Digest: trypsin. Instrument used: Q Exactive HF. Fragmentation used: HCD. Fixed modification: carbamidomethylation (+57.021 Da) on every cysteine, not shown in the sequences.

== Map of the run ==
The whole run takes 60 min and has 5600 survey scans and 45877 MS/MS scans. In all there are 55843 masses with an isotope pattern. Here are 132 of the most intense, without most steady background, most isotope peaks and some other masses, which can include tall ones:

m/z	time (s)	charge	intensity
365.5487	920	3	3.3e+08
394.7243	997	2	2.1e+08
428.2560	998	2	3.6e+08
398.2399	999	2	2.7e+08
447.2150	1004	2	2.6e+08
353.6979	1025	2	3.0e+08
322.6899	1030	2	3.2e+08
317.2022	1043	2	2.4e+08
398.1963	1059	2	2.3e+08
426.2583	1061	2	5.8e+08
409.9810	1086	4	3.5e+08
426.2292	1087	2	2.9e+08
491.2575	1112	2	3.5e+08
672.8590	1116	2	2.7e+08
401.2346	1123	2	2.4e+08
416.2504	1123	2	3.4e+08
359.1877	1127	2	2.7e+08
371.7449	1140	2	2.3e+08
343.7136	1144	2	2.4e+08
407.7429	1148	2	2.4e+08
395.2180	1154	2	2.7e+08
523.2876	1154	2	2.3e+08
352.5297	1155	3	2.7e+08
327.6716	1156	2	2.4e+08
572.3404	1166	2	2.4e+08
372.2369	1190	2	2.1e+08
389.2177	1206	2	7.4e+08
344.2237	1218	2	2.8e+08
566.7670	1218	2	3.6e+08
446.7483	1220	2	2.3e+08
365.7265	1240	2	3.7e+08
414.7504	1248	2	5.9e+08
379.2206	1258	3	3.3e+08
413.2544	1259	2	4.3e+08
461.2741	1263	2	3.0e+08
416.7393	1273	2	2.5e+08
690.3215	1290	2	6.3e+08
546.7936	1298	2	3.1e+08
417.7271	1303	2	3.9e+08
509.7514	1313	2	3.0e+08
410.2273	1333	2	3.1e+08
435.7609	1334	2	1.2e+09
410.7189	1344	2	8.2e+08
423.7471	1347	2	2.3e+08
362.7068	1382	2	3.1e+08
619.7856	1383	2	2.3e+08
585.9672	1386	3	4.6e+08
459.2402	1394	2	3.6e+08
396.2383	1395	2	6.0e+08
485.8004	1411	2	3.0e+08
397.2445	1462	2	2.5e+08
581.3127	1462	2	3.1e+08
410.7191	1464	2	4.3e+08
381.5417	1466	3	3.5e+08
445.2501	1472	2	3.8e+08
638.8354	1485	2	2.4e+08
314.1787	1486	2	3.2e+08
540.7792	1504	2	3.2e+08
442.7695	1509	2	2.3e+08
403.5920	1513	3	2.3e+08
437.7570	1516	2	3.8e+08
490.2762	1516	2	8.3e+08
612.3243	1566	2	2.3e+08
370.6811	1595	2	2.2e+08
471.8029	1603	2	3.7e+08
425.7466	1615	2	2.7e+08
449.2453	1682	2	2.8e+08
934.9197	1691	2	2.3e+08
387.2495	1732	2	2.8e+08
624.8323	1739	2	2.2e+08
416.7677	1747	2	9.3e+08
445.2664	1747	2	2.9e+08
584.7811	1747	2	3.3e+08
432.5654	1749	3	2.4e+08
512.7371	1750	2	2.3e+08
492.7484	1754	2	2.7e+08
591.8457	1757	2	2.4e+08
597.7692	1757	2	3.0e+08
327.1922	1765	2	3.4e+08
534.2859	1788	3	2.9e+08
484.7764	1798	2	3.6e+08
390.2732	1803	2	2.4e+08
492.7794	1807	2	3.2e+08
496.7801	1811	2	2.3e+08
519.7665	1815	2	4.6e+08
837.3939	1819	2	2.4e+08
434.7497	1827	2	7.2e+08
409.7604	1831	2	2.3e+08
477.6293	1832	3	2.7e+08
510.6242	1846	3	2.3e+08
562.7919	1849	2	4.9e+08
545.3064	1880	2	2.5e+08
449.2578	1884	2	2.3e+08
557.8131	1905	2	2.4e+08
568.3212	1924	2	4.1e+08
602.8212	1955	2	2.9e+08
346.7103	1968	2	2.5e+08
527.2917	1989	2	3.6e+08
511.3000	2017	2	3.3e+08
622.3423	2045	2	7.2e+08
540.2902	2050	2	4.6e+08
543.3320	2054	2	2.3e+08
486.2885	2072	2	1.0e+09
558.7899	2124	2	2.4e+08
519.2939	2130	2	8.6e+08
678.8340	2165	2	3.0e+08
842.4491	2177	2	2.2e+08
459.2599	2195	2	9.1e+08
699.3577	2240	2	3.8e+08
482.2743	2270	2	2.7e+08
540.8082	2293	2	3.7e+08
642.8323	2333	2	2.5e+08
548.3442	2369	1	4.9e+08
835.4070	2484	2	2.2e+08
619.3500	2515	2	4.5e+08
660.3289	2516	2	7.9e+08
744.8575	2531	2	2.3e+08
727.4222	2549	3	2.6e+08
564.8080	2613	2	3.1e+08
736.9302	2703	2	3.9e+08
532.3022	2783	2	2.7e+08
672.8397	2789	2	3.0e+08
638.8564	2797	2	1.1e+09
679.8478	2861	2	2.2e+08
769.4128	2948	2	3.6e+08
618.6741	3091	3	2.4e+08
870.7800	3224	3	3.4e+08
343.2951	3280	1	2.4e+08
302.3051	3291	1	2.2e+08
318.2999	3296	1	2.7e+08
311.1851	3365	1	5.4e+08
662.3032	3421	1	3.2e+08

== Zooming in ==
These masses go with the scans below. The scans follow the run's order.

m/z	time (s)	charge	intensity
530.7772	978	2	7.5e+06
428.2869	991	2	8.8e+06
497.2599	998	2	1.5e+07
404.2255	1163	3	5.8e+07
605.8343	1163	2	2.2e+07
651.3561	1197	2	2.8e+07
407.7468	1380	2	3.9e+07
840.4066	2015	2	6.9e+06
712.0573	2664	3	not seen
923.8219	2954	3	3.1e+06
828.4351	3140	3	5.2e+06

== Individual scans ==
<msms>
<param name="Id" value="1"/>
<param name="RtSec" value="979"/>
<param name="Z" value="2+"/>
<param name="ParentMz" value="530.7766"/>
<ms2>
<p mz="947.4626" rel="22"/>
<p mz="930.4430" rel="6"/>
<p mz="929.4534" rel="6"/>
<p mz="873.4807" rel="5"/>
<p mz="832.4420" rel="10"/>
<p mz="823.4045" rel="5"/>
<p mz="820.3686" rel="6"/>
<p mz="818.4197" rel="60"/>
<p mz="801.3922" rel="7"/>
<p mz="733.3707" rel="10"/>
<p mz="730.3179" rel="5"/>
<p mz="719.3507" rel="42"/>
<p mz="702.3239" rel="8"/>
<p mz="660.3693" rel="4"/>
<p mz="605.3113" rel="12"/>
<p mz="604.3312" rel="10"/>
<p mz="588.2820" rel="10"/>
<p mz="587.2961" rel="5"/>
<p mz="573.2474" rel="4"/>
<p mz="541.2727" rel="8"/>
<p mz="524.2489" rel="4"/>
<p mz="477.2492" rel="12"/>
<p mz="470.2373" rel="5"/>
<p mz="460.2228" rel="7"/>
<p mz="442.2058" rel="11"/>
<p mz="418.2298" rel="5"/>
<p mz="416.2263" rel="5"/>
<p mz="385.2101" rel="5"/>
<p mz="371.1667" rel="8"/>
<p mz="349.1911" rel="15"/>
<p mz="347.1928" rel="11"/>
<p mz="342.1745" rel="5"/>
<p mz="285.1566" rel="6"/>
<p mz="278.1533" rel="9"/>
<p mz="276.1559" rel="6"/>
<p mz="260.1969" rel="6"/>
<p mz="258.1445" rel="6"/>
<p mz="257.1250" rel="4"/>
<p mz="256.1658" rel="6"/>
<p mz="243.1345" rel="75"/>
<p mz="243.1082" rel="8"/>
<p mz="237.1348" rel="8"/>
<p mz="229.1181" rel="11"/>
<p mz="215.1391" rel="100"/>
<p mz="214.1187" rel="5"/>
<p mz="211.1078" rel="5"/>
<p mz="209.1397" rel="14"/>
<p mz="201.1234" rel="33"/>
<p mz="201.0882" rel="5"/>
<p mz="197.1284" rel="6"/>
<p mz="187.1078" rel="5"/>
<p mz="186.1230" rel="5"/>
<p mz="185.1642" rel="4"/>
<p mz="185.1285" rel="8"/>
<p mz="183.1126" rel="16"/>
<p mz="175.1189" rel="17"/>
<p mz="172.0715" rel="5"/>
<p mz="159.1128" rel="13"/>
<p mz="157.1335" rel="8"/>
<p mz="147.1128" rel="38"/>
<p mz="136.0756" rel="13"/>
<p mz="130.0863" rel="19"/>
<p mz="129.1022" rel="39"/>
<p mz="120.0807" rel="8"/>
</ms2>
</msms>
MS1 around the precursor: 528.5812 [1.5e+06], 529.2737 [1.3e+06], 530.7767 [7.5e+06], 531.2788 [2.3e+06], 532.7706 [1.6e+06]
Candidate: LEVNQQAMK
Probability correct: 99%
Interpreted peaks:
215.1391 a2
243.1345 b2
818.4197 y7
719.3507 y6
129.1022 y1-H2O
147.1128 y1
201.1234 int EV-CO
947.4626 y8
130.0863 y1-NH3
349.1911 y3
605.3113 y5
477.2492 y4
229.1181 int EV
442.2058 int NQQA
588.2820 y5-NH3
278.1533 y2
371.1667 int NQQ
702.3239 y6-NH3
243.1082 int NQ
460.2228 y4-NH3
801.3922 y7-NH3
929.4534 y8-H2O
930.4430 y8-NH3
342.1745 int VNQ
211.1078 int EV-H2O
214.1187 int VN
186.1230 int VN-CO
470.2373 int VNQQ
257.1250 int QQ

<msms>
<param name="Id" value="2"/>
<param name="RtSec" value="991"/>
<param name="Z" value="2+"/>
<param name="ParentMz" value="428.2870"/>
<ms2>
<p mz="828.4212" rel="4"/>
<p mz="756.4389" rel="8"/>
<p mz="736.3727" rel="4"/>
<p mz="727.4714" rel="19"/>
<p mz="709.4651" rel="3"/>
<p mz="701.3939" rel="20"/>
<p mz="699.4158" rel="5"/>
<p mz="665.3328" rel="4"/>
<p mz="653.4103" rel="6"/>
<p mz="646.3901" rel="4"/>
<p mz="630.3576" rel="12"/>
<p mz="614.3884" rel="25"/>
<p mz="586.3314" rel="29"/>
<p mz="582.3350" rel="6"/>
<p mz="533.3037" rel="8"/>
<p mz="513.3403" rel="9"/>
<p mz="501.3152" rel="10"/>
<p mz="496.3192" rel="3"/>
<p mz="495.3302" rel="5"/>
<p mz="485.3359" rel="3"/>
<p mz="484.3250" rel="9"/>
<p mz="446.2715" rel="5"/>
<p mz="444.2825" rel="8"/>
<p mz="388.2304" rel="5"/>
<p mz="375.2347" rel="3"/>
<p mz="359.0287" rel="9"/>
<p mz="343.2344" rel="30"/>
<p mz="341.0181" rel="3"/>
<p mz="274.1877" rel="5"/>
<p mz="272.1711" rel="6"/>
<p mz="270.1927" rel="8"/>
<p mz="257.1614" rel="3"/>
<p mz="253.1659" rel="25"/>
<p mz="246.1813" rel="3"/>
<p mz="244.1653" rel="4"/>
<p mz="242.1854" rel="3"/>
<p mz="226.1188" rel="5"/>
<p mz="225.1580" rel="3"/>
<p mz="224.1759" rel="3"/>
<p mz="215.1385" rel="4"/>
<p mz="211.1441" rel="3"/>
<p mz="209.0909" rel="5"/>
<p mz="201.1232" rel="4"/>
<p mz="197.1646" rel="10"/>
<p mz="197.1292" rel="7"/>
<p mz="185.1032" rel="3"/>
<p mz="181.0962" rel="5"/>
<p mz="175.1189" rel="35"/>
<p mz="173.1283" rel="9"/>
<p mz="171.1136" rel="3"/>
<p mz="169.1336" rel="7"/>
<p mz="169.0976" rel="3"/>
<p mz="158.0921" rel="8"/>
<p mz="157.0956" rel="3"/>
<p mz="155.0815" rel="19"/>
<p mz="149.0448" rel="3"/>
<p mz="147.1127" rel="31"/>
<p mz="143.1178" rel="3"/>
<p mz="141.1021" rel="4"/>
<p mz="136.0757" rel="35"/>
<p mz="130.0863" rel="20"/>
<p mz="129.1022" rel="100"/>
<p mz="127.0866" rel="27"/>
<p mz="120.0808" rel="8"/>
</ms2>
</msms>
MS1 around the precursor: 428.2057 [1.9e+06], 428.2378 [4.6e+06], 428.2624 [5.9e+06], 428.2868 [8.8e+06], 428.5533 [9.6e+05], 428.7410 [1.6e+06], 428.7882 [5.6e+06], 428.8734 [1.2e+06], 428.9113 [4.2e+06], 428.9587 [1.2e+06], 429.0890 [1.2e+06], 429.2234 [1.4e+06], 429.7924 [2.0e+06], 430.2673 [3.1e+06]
Candidate: KLGITPVK
Probability correct: 99%
Interpreted peaks:
129.1022 y1-H2O
147.1127 y1
343.2344 y3
614.3884 y6
130.0863 y1-NH3
727.4714 y7
513.3403 b5
444.2825 y4
495.3302 b5-H2O
246.1813 y2
224.1759 b2-H2O
709.4651 b7
225.1580 b2-NH3
242.1854 b2

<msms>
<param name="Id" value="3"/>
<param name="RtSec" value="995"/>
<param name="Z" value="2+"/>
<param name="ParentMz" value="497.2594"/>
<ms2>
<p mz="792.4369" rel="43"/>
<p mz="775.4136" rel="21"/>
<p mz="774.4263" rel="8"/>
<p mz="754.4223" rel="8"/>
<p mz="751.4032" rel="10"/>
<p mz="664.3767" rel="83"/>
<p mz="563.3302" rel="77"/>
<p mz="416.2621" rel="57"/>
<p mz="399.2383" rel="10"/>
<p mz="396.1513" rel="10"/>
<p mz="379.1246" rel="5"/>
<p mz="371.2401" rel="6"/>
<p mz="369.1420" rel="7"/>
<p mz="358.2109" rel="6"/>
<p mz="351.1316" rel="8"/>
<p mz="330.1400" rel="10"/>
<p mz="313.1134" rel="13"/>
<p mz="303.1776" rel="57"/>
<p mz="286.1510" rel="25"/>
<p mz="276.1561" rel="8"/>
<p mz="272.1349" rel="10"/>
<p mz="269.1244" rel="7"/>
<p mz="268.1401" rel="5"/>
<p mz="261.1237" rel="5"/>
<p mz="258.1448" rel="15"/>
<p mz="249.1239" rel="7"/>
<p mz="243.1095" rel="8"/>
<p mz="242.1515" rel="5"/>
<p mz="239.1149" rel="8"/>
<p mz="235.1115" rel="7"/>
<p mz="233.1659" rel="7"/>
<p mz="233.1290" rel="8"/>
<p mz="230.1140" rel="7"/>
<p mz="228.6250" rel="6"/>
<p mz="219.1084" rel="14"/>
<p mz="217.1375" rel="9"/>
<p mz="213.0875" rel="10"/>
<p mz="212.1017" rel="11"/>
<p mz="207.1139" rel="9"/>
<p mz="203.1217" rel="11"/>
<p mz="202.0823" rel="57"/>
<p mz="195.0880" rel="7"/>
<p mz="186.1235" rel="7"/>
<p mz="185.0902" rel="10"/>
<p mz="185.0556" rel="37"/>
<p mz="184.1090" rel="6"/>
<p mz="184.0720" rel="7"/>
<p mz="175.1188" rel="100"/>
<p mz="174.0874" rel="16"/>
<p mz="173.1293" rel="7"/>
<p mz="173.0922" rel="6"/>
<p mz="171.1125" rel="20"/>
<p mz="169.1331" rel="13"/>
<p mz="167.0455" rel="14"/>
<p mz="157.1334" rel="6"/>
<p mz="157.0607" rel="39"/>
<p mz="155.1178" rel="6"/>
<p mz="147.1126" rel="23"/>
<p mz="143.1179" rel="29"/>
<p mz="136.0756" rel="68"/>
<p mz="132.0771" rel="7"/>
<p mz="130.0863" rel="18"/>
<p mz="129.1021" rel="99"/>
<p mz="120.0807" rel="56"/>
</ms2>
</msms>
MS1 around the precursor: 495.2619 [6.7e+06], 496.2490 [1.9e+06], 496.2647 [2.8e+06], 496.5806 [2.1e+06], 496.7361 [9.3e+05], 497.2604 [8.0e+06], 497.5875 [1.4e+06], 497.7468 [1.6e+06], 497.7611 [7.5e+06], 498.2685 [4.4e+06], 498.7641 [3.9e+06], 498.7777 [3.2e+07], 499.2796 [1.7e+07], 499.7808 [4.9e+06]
Candidate: SNQTFIQR
Probability correct: 99%
Interpreted peaks:
175.1188 y1
664.3767 y5
563.3302 y4
303.1776 y2
202.0823 b2
416.2621 y3
120.0807 imm F
792.4369 y6
185.0556 b2-NH3
286.1510 y2-NH3
775.4136 y6-NH3
174.0874 a2
313.1134 b3-NH3
212.1017 int QT-H2O
399.2383 y3-NH3
330.1400 b3
243.1095 int NQ
774.4263 y6-H2O
184.0720 b2-H2O
249.1239 int TF
230.1140 int QT
242.1515 int IQ

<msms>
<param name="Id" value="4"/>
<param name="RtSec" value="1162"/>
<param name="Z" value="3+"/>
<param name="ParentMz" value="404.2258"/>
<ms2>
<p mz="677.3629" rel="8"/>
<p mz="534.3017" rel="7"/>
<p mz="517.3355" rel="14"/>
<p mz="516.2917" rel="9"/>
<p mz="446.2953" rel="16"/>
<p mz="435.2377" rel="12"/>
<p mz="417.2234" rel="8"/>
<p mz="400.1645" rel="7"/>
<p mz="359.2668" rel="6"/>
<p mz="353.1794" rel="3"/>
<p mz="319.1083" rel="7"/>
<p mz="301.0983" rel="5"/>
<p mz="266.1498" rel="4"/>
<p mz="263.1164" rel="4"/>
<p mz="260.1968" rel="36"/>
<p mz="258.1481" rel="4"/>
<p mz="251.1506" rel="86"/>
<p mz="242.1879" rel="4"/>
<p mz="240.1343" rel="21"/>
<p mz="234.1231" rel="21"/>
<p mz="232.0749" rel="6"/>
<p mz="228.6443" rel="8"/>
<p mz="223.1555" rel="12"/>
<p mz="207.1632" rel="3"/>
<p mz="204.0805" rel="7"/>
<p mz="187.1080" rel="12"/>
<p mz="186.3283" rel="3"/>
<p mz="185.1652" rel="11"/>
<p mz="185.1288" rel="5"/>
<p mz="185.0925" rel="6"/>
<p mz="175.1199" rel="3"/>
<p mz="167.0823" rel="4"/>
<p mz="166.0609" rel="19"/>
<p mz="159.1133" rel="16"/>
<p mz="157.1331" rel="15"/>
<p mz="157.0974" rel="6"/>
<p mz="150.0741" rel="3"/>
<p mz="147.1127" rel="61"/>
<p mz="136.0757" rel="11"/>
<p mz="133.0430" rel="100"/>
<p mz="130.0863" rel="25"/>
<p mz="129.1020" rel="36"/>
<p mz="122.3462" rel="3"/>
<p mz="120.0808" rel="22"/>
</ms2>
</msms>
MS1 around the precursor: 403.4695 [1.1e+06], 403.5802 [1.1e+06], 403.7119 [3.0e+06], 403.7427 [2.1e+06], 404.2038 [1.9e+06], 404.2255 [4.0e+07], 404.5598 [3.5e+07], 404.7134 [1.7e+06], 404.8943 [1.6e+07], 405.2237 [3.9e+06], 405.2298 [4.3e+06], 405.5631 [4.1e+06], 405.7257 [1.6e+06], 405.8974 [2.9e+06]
Candidate: LHPSVCASVIK
Probability correct: 99%
Interpreted peaks:
133.0430 imm C(cam)
251.1506 b2
147.1127 y1
260.1968 y2
129.1020 y1-H2O
130.0863 y1-NH3
446.2953 y4
159.1133 int SV-CO
517.3355 y5
223.1555 a2
435.2377 b4
187.1080 int SV
516.2917 b5-H2O
417.2234 b4-H2O
677.3629 y6
204.0805 int CA-CO
534.3017 b5
319.1083 int CAS
232.0749 int CA
359.2668 y3
157.0974 int PS-CO
185.0925 int PS
301.0983 int CAS-H2O
242.1879 y2-H2O
167.0823 int PS-H2O

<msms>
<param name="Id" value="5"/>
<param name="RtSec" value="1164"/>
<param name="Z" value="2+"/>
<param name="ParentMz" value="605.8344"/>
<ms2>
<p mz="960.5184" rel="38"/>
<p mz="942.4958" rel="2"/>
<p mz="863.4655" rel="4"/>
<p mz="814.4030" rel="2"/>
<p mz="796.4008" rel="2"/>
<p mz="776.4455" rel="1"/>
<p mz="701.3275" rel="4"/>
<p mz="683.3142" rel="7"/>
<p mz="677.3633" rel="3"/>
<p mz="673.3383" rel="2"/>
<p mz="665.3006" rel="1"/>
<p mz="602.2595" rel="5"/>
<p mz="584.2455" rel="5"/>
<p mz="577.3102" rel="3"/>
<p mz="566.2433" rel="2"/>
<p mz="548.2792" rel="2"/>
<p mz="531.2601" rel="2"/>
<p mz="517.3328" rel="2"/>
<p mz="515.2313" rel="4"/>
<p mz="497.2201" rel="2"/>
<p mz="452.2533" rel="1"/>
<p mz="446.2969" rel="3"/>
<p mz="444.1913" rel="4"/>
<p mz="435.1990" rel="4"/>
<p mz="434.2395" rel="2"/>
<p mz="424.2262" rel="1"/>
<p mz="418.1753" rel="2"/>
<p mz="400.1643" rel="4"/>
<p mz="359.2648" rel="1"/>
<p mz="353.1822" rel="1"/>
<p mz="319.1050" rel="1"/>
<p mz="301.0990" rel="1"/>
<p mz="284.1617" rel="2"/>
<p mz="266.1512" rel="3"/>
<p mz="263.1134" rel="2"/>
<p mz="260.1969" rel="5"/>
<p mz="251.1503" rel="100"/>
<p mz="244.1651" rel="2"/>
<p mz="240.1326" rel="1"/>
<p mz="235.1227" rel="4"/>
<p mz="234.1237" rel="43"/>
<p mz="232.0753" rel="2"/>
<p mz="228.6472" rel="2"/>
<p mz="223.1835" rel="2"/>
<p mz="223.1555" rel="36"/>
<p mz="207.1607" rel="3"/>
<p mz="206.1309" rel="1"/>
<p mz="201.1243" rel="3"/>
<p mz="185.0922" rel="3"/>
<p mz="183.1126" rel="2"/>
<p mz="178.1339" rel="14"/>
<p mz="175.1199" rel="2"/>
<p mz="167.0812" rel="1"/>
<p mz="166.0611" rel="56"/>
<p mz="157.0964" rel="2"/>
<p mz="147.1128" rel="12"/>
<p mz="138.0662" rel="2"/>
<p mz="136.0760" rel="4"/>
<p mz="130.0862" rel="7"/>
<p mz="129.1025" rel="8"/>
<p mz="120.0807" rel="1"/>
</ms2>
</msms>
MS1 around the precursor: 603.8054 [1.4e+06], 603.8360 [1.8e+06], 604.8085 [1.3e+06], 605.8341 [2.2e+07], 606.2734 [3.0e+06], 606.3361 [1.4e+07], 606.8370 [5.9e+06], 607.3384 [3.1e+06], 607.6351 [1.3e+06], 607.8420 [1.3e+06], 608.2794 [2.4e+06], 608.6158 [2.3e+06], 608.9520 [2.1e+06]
Same neutral mass as scan 4, in a different charge state and at about the same time. Shared peaks include that scan's b2, y1, y2, y3, y4, y5 and y6.
Candidate: LHPSVCASVIK
Probability correct: 99%
Interpreted peaks:
251.1503 b2
960.5184 y9
223.1555 a2
147.1128 y1
129.1025 y1-H2O
130.0862 y1-NH3
602.2595 int PSVCAS
260.1969 y2
863.4655 y8
515.2313 int PSVCA
444.1913 int PSVC
185.0922 int PS
446.2969 y4
677.3633 y6
266.1512 int PSV-H2O
284.1617 int PSV
418.1753 int SVCA
517.3328 y5
232.0753 int CA
157.0964 int PS-CO
167.0812 int PS-H2O
319.1050 int CAS
301.0990 int CAS-H2O
359.2648 y3

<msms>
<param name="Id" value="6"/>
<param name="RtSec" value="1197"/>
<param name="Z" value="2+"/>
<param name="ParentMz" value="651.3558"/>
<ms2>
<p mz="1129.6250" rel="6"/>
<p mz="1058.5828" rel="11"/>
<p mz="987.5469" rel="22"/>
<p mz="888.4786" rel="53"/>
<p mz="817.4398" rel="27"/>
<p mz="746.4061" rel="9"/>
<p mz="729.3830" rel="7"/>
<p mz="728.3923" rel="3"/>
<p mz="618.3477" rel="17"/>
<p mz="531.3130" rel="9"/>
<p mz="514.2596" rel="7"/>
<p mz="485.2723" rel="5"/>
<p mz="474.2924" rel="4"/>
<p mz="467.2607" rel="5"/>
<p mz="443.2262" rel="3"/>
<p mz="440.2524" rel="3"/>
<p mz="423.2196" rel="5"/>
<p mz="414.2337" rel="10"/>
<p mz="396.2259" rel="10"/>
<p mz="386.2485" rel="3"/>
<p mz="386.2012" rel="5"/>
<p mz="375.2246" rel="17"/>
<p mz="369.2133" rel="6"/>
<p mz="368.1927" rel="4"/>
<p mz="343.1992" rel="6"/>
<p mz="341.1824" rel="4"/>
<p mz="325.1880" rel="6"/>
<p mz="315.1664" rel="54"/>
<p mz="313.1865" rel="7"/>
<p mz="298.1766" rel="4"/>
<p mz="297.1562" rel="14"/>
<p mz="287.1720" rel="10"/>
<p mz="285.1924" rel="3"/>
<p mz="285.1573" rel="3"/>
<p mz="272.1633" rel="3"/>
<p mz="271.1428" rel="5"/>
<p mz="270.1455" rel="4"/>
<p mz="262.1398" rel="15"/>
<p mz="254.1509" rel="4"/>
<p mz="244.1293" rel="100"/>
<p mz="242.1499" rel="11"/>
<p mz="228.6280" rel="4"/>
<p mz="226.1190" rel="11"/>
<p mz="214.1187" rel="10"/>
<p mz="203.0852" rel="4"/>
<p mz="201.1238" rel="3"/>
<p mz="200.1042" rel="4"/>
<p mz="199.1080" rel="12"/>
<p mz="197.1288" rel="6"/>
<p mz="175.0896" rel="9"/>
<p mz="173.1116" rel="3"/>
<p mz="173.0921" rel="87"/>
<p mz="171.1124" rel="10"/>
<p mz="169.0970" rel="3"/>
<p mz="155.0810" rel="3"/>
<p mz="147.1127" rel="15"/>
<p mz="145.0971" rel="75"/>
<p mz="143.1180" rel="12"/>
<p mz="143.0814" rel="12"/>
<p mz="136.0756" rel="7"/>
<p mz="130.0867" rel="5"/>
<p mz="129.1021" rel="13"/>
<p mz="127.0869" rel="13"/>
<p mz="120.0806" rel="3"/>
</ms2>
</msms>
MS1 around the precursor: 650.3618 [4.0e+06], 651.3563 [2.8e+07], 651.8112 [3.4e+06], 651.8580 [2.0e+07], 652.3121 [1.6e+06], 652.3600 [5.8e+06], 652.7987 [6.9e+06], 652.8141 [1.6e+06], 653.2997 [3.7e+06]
Candidate: TAAAVAAQSGVLDK
Probability correct: 99%
Interpreted peaks:
244.1293 b3
173.0921 b2
145.0971 a2
315.1664 b4
888.4786 y9
817.4398 y8
987.5469 y10
375.2246 y3
618.3477 y6
262.1398 y2
147.1127 y1
297.1562 b4-H2O
129.1021 y1-H2O
143.1180 int AV-CO
143.0814 int AA
1058.5828 y11
226.1190 b3-H2O
242.1499 int AAV
171.1124 int AV
287.1720 a4
414.2337 b5
396.2259 b5-H2O
214.1187 int AAA
531.3130 y5
746.4061 y7
729.3830 y7-NH3
313.1865 int AAAV
1129.6250 y12
467.2607 b6-H2O
130.0867 y1-NH3
485.2723 b6
271.1428 int AAQ
474.2924 y4
200.1042 int AQ
155.0810 b2-H2O
728.3923 y7-H2O

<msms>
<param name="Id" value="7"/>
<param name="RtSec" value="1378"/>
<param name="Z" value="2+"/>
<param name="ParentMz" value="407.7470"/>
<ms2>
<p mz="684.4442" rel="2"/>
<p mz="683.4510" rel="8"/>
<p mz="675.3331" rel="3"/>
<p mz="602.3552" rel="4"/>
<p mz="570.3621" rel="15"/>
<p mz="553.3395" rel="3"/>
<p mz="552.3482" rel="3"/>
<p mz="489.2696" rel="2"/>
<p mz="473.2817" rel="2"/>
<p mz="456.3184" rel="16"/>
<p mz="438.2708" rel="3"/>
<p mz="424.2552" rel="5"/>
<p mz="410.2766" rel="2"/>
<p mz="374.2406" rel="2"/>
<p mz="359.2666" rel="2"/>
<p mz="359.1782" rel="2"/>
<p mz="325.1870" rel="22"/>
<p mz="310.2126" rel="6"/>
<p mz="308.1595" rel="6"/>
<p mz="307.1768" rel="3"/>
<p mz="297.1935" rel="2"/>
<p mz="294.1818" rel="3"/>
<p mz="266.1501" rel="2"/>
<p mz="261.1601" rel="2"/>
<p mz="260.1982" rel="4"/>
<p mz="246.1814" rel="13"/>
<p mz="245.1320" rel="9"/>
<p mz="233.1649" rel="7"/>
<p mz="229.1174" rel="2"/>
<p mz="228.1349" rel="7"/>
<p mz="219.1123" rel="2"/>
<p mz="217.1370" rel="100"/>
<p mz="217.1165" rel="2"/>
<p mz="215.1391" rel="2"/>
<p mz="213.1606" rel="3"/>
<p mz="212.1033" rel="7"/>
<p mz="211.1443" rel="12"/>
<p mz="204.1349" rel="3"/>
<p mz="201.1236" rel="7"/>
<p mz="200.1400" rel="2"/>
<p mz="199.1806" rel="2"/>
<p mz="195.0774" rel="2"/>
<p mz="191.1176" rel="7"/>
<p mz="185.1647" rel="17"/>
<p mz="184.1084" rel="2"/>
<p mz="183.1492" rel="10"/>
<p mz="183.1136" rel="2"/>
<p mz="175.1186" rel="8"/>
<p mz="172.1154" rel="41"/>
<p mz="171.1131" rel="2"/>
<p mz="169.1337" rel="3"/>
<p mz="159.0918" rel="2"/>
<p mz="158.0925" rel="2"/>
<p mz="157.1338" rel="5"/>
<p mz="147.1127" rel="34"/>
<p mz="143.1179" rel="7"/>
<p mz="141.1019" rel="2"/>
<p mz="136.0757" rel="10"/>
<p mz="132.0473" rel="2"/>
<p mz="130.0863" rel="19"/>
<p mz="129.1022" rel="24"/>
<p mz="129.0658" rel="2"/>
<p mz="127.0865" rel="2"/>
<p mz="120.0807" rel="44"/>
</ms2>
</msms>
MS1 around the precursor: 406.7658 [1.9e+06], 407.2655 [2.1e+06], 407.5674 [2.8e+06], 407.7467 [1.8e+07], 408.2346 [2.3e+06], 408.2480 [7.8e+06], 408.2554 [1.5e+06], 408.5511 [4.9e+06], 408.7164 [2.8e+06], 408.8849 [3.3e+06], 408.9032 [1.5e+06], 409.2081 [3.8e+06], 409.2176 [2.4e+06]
Candidate: MINPIVK
Probability correct: 99%
Interpreted peaks:
217.1370 a2
147.1127 y1
129.1022 y1-H2O
325.1870 int INP
130.0863 y1-NH3
185.1647 int IV-CO
456.3184 y4
570.3621 y5
246.1814 y2
211.1443 int PI
183.1492 int PI-CO
245.1320 b2
683.4510 y6
212.1033 int NP
228.1349 int IN
310.2126 int PIV
424.2552 int NPIV
213.1606 int IV
553.3395 y5-NH3
438.2708 int INPI
184.1084 int NP-CO
359.1782 b3
359.2666 y3
200.1400 int IN-CO

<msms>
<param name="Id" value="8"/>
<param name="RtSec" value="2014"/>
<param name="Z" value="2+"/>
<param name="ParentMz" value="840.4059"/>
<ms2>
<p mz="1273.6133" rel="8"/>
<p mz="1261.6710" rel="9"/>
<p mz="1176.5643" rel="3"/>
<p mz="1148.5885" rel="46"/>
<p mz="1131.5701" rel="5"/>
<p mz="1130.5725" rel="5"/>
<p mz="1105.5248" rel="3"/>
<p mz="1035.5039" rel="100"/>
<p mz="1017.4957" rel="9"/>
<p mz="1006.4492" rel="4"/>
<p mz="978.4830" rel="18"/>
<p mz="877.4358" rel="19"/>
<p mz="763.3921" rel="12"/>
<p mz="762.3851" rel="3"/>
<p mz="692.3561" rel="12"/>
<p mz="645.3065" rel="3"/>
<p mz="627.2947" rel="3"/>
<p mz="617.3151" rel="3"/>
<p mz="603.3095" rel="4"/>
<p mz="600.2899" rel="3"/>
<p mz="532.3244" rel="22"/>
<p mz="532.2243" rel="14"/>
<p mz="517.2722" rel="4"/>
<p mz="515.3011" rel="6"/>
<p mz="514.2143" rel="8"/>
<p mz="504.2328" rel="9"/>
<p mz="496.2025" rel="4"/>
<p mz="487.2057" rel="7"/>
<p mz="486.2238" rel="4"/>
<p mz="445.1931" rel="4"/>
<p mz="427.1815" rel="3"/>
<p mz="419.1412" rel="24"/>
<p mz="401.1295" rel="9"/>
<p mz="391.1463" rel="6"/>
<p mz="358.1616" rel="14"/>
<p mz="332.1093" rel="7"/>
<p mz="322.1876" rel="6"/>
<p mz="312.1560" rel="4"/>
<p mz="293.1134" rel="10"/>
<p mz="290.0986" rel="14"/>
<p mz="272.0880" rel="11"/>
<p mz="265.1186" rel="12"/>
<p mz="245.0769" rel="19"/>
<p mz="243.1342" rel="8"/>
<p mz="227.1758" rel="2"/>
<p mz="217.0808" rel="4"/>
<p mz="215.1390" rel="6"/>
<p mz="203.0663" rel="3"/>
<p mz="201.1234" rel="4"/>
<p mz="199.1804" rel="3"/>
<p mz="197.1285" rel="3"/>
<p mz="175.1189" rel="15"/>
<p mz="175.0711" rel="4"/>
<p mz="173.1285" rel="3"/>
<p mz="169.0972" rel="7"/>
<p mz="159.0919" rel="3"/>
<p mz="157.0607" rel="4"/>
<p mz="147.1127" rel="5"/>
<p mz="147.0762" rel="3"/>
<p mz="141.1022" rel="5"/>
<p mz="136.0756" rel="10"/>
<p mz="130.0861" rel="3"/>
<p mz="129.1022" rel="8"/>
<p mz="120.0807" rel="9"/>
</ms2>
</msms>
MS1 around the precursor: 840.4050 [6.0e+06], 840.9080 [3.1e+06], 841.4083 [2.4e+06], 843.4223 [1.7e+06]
Candidate: SSDELLGTNACPIFR
Probability correct: 99%
Interpreted peaks:
1035.5039 y9
1148.5885 y10
419.1412 b4
532.3244 y4
245.0769 int DE
877.4358 y7
978.4830 y8
175.1189 y1
358.1616 int DEL
290.0986 b3
532.2243 b5
763.3921 y6
692.3561 y5
272.0880 b3-H2O
1261.6710 y11
401.1295 b4-H2O
504.2328 a5
120.0807 imm F
1017.4957 y9-H2O
514.2143 b5-H2O
243.1342 int EL
332.1093 int SDE
391.1463 a4
322.1876 y2
515.3011 y4-NH3
215.1390 int EL-CO
1131.5701 y10-NH3
1130.5725 y10-H2O
175.0711 b2
445.1931 int SDEL
157.0607 b2-H2O
217.0808 int DE-CO
199.1804 int LL-CO
203.0663 int SD
627.2947 b6-H2O
645.3065 b6
147.0762 a2
617.3151 a6
227.1758 int LL

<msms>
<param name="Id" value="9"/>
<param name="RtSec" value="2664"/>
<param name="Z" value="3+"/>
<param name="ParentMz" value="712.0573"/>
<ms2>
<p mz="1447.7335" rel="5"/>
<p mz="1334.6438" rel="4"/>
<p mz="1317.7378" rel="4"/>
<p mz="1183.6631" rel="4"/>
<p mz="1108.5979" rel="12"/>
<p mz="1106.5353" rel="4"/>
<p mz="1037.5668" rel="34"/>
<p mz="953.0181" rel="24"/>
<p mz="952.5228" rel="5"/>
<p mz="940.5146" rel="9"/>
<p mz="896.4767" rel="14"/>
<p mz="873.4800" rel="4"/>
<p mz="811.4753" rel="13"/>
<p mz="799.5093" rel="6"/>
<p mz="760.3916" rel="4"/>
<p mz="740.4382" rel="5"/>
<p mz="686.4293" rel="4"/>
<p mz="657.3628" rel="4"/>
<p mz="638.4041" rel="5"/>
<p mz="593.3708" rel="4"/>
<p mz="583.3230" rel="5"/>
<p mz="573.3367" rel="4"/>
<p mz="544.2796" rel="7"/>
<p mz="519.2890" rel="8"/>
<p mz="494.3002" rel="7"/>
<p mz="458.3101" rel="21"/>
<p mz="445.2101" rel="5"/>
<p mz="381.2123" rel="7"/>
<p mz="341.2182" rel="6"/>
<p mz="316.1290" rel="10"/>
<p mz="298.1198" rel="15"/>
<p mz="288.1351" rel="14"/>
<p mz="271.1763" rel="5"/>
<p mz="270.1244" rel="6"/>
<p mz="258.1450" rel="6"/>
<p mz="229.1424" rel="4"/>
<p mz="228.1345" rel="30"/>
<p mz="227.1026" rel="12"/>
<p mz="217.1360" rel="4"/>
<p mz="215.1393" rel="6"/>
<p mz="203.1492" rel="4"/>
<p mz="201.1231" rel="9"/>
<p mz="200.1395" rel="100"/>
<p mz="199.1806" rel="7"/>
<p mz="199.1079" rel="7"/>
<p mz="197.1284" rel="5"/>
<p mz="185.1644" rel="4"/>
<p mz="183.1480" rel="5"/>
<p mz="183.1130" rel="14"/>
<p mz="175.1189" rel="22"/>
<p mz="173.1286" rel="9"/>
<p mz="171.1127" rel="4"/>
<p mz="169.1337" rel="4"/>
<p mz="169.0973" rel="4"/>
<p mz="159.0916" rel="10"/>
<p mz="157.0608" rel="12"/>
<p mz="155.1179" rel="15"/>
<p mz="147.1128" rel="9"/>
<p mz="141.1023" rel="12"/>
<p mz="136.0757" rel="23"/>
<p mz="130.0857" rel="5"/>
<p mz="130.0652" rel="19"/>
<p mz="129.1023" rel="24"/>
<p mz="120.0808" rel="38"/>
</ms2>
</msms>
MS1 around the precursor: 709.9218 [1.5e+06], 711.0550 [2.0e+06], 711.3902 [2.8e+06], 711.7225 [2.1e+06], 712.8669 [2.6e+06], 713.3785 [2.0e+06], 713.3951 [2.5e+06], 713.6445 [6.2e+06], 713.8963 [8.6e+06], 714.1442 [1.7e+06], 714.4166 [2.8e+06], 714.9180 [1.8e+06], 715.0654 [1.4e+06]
Candidate: NILSENNIRYDIIDAVLR at M+3
Probability correct: 75%
Other candidates: NILSEN(deam)NIRYDIIDAVLR at M+2, 10%; NILSENN(deam)IRYDIIDAVLR at M+2, 5%
Interpreted peaks (top candidate):
200.1395 a2
228.1345 b2
953.0181 y16^2 M+1
136.0757 imm Y
175.1189 y1
458.3101 y4
341.2182 b3
799.5093 y7
952.5228 y16^2
271.1763 y2-NH3
573.3367 y5
686.4293 y6

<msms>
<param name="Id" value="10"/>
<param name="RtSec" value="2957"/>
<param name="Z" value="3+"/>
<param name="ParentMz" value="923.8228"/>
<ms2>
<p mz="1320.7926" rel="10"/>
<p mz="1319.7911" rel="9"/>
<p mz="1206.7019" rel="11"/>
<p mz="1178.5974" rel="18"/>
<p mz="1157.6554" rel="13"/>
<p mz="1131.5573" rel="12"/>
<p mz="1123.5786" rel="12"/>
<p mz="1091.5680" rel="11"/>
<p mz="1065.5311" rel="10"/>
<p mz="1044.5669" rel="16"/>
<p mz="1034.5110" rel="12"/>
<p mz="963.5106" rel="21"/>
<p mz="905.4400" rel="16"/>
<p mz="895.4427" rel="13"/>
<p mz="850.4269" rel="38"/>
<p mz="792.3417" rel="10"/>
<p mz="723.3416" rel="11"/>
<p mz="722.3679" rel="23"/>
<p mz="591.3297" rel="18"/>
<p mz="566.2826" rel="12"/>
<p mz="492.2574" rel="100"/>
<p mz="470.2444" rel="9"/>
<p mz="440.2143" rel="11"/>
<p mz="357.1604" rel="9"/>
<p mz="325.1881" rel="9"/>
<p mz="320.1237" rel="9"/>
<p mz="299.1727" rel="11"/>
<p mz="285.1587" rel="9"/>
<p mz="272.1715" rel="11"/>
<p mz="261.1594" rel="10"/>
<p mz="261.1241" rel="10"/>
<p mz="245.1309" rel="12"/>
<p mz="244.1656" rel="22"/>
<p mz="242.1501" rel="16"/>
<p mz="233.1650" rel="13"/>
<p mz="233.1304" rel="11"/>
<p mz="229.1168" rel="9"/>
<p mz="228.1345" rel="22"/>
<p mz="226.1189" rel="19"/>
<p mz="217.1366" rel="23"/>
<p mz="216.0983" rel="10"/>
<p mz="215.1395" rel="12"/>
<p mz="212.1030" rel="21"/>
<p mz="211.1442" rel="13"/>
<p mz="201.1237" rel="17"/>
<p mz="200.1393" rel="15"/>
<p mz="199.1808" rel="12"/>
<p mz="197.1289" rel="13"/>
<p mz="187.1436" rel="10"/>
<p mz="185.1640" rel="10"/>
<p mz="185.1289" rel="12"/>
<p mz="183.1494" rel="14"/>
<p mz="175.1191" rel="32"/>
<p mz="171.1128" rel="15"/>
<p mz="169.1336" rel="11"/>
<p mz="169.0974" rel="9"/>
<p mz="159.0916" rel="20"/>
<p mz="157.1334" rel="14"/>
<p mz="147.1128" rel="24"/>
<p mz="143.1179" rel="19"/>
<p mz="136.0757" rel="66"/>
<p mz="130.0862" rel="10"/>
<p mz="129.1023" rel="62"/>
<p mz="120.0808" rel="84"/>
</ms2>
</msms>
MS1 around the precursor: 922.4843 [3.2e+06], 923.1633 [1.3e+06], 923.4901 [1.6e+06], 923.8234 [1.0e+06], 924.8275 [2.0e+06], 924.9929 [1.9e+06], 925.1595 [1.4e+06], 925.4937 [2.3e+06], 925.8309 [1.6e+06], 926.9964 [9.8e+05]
Candidate: KYPNLDISILFGDLSQIQMVPYGR at M+2
Probability correct: 90%
Interpreted peaks:
492.2574 y4
120.0808 imm F
136.0757 imm Y
850.4269 y7
175.1191 y1
722.3679 y6
963.5106 y8
591.3297 y5
1178.5974 y10
1044.5669 b9
1157.6554 b10
440.2143 int PNLD
1091.5680 y9
325.1881 int PNL
320.1237 int FGD

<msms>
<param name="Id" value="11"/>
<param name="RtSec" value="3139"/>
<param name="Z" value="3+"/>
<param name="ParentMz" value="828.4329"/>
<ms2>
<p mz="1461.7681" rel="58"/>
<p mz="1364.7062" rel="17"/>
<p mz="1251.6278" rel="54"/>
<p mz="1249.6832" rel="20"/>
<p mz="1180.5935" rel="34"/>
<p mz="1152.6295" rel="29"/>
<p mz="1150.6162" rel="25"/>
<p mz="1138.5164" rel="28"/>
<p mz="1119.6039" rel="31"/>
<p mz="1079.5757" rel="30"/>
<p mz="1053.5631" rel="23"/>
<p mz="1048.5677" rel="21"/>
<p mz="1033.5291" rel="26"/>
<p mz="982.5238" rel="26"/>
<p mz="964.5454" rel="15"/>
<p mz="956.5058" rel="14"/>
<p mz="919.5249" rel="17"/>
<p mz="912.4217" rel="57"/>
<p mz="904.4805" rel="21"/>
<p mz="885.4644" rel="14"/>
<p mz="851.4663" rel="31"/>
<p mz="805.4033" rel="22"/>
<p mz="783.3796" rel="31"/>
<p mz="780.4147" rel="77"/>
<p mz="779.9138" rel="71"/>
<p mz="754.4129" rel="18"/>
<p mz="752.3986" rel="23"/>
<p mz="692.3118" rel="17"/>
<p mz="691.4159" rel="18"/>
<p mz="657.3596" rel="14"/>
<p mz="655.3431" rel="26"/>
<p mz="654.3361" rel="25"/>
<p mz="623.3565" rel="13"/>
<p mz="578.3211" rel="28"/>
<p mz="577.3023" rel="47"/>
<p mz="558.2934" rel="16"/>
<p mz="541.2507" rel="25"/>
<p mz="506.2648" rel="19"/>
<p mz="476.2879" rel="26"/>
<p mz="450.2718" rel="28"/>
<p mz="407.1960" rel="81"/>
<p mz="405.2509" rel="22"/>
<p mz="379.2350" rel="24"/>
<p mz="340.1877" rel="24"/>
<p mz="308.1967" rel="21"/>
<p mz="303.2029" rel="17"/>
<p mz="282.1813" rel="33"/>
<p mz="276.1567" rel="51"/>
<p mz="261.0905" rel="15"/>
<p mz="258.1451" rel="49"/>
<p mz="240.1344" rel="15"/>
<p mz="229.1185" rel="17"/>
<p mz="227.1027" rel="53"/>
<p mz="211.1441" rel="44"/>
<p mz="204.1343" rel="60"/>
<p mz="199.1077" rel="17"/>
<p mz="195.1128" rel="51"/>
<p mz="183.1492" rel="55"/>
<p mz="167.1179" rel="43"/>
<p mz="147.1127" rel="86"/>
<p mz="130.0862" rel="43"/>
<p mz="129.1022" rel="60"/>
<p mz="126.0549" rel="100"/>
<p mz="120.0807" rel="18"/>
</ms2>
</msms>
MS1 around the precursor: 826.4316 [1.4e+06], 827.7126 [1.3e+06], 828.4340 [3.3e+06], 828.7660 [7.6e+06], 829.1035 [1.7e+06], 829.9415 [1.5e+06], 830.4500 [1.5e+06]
Candidate: GGHFAALEEPELLAEDILQFVGK
Probability correct: 99%
Interpreted peaks:
147.1127 y1
129.1022 y1-H2O
204.1343 y2
912.4217 b9
130.0862 y1-NH3
1119.6039 y10
783.3796 b8
1138.5164 b11
450.2718 y4
541.2507 b6
654.3361 b7
340.1877 int PEL
1048.5677 y9
120.0807 imm F
691.4159 y6
919.5249 y8
303.2029 y3

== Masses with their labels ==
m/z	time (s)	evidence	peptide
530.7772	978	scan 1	LEVNQQAMK
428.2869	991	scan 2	KLGITPVK
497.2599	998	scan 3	SNQTFIQR
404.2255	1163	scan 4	LHPSVCASVIK
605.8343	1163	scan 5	LHPSVCASVIK
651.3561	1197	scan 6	TAAAVAAQSGVLDK
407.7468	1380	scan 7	MINPIVK
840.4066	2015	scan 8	SSDELLGTNACPIFR
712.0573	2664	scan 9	NILSENNIRYDIIDAVLR at M+3 (uncertain)
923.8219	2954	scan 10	KYPNLDISILFGDLSQIQMVPYGR at M+2
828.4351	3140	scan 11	GGHFAALEEPELLAEDILQFVGK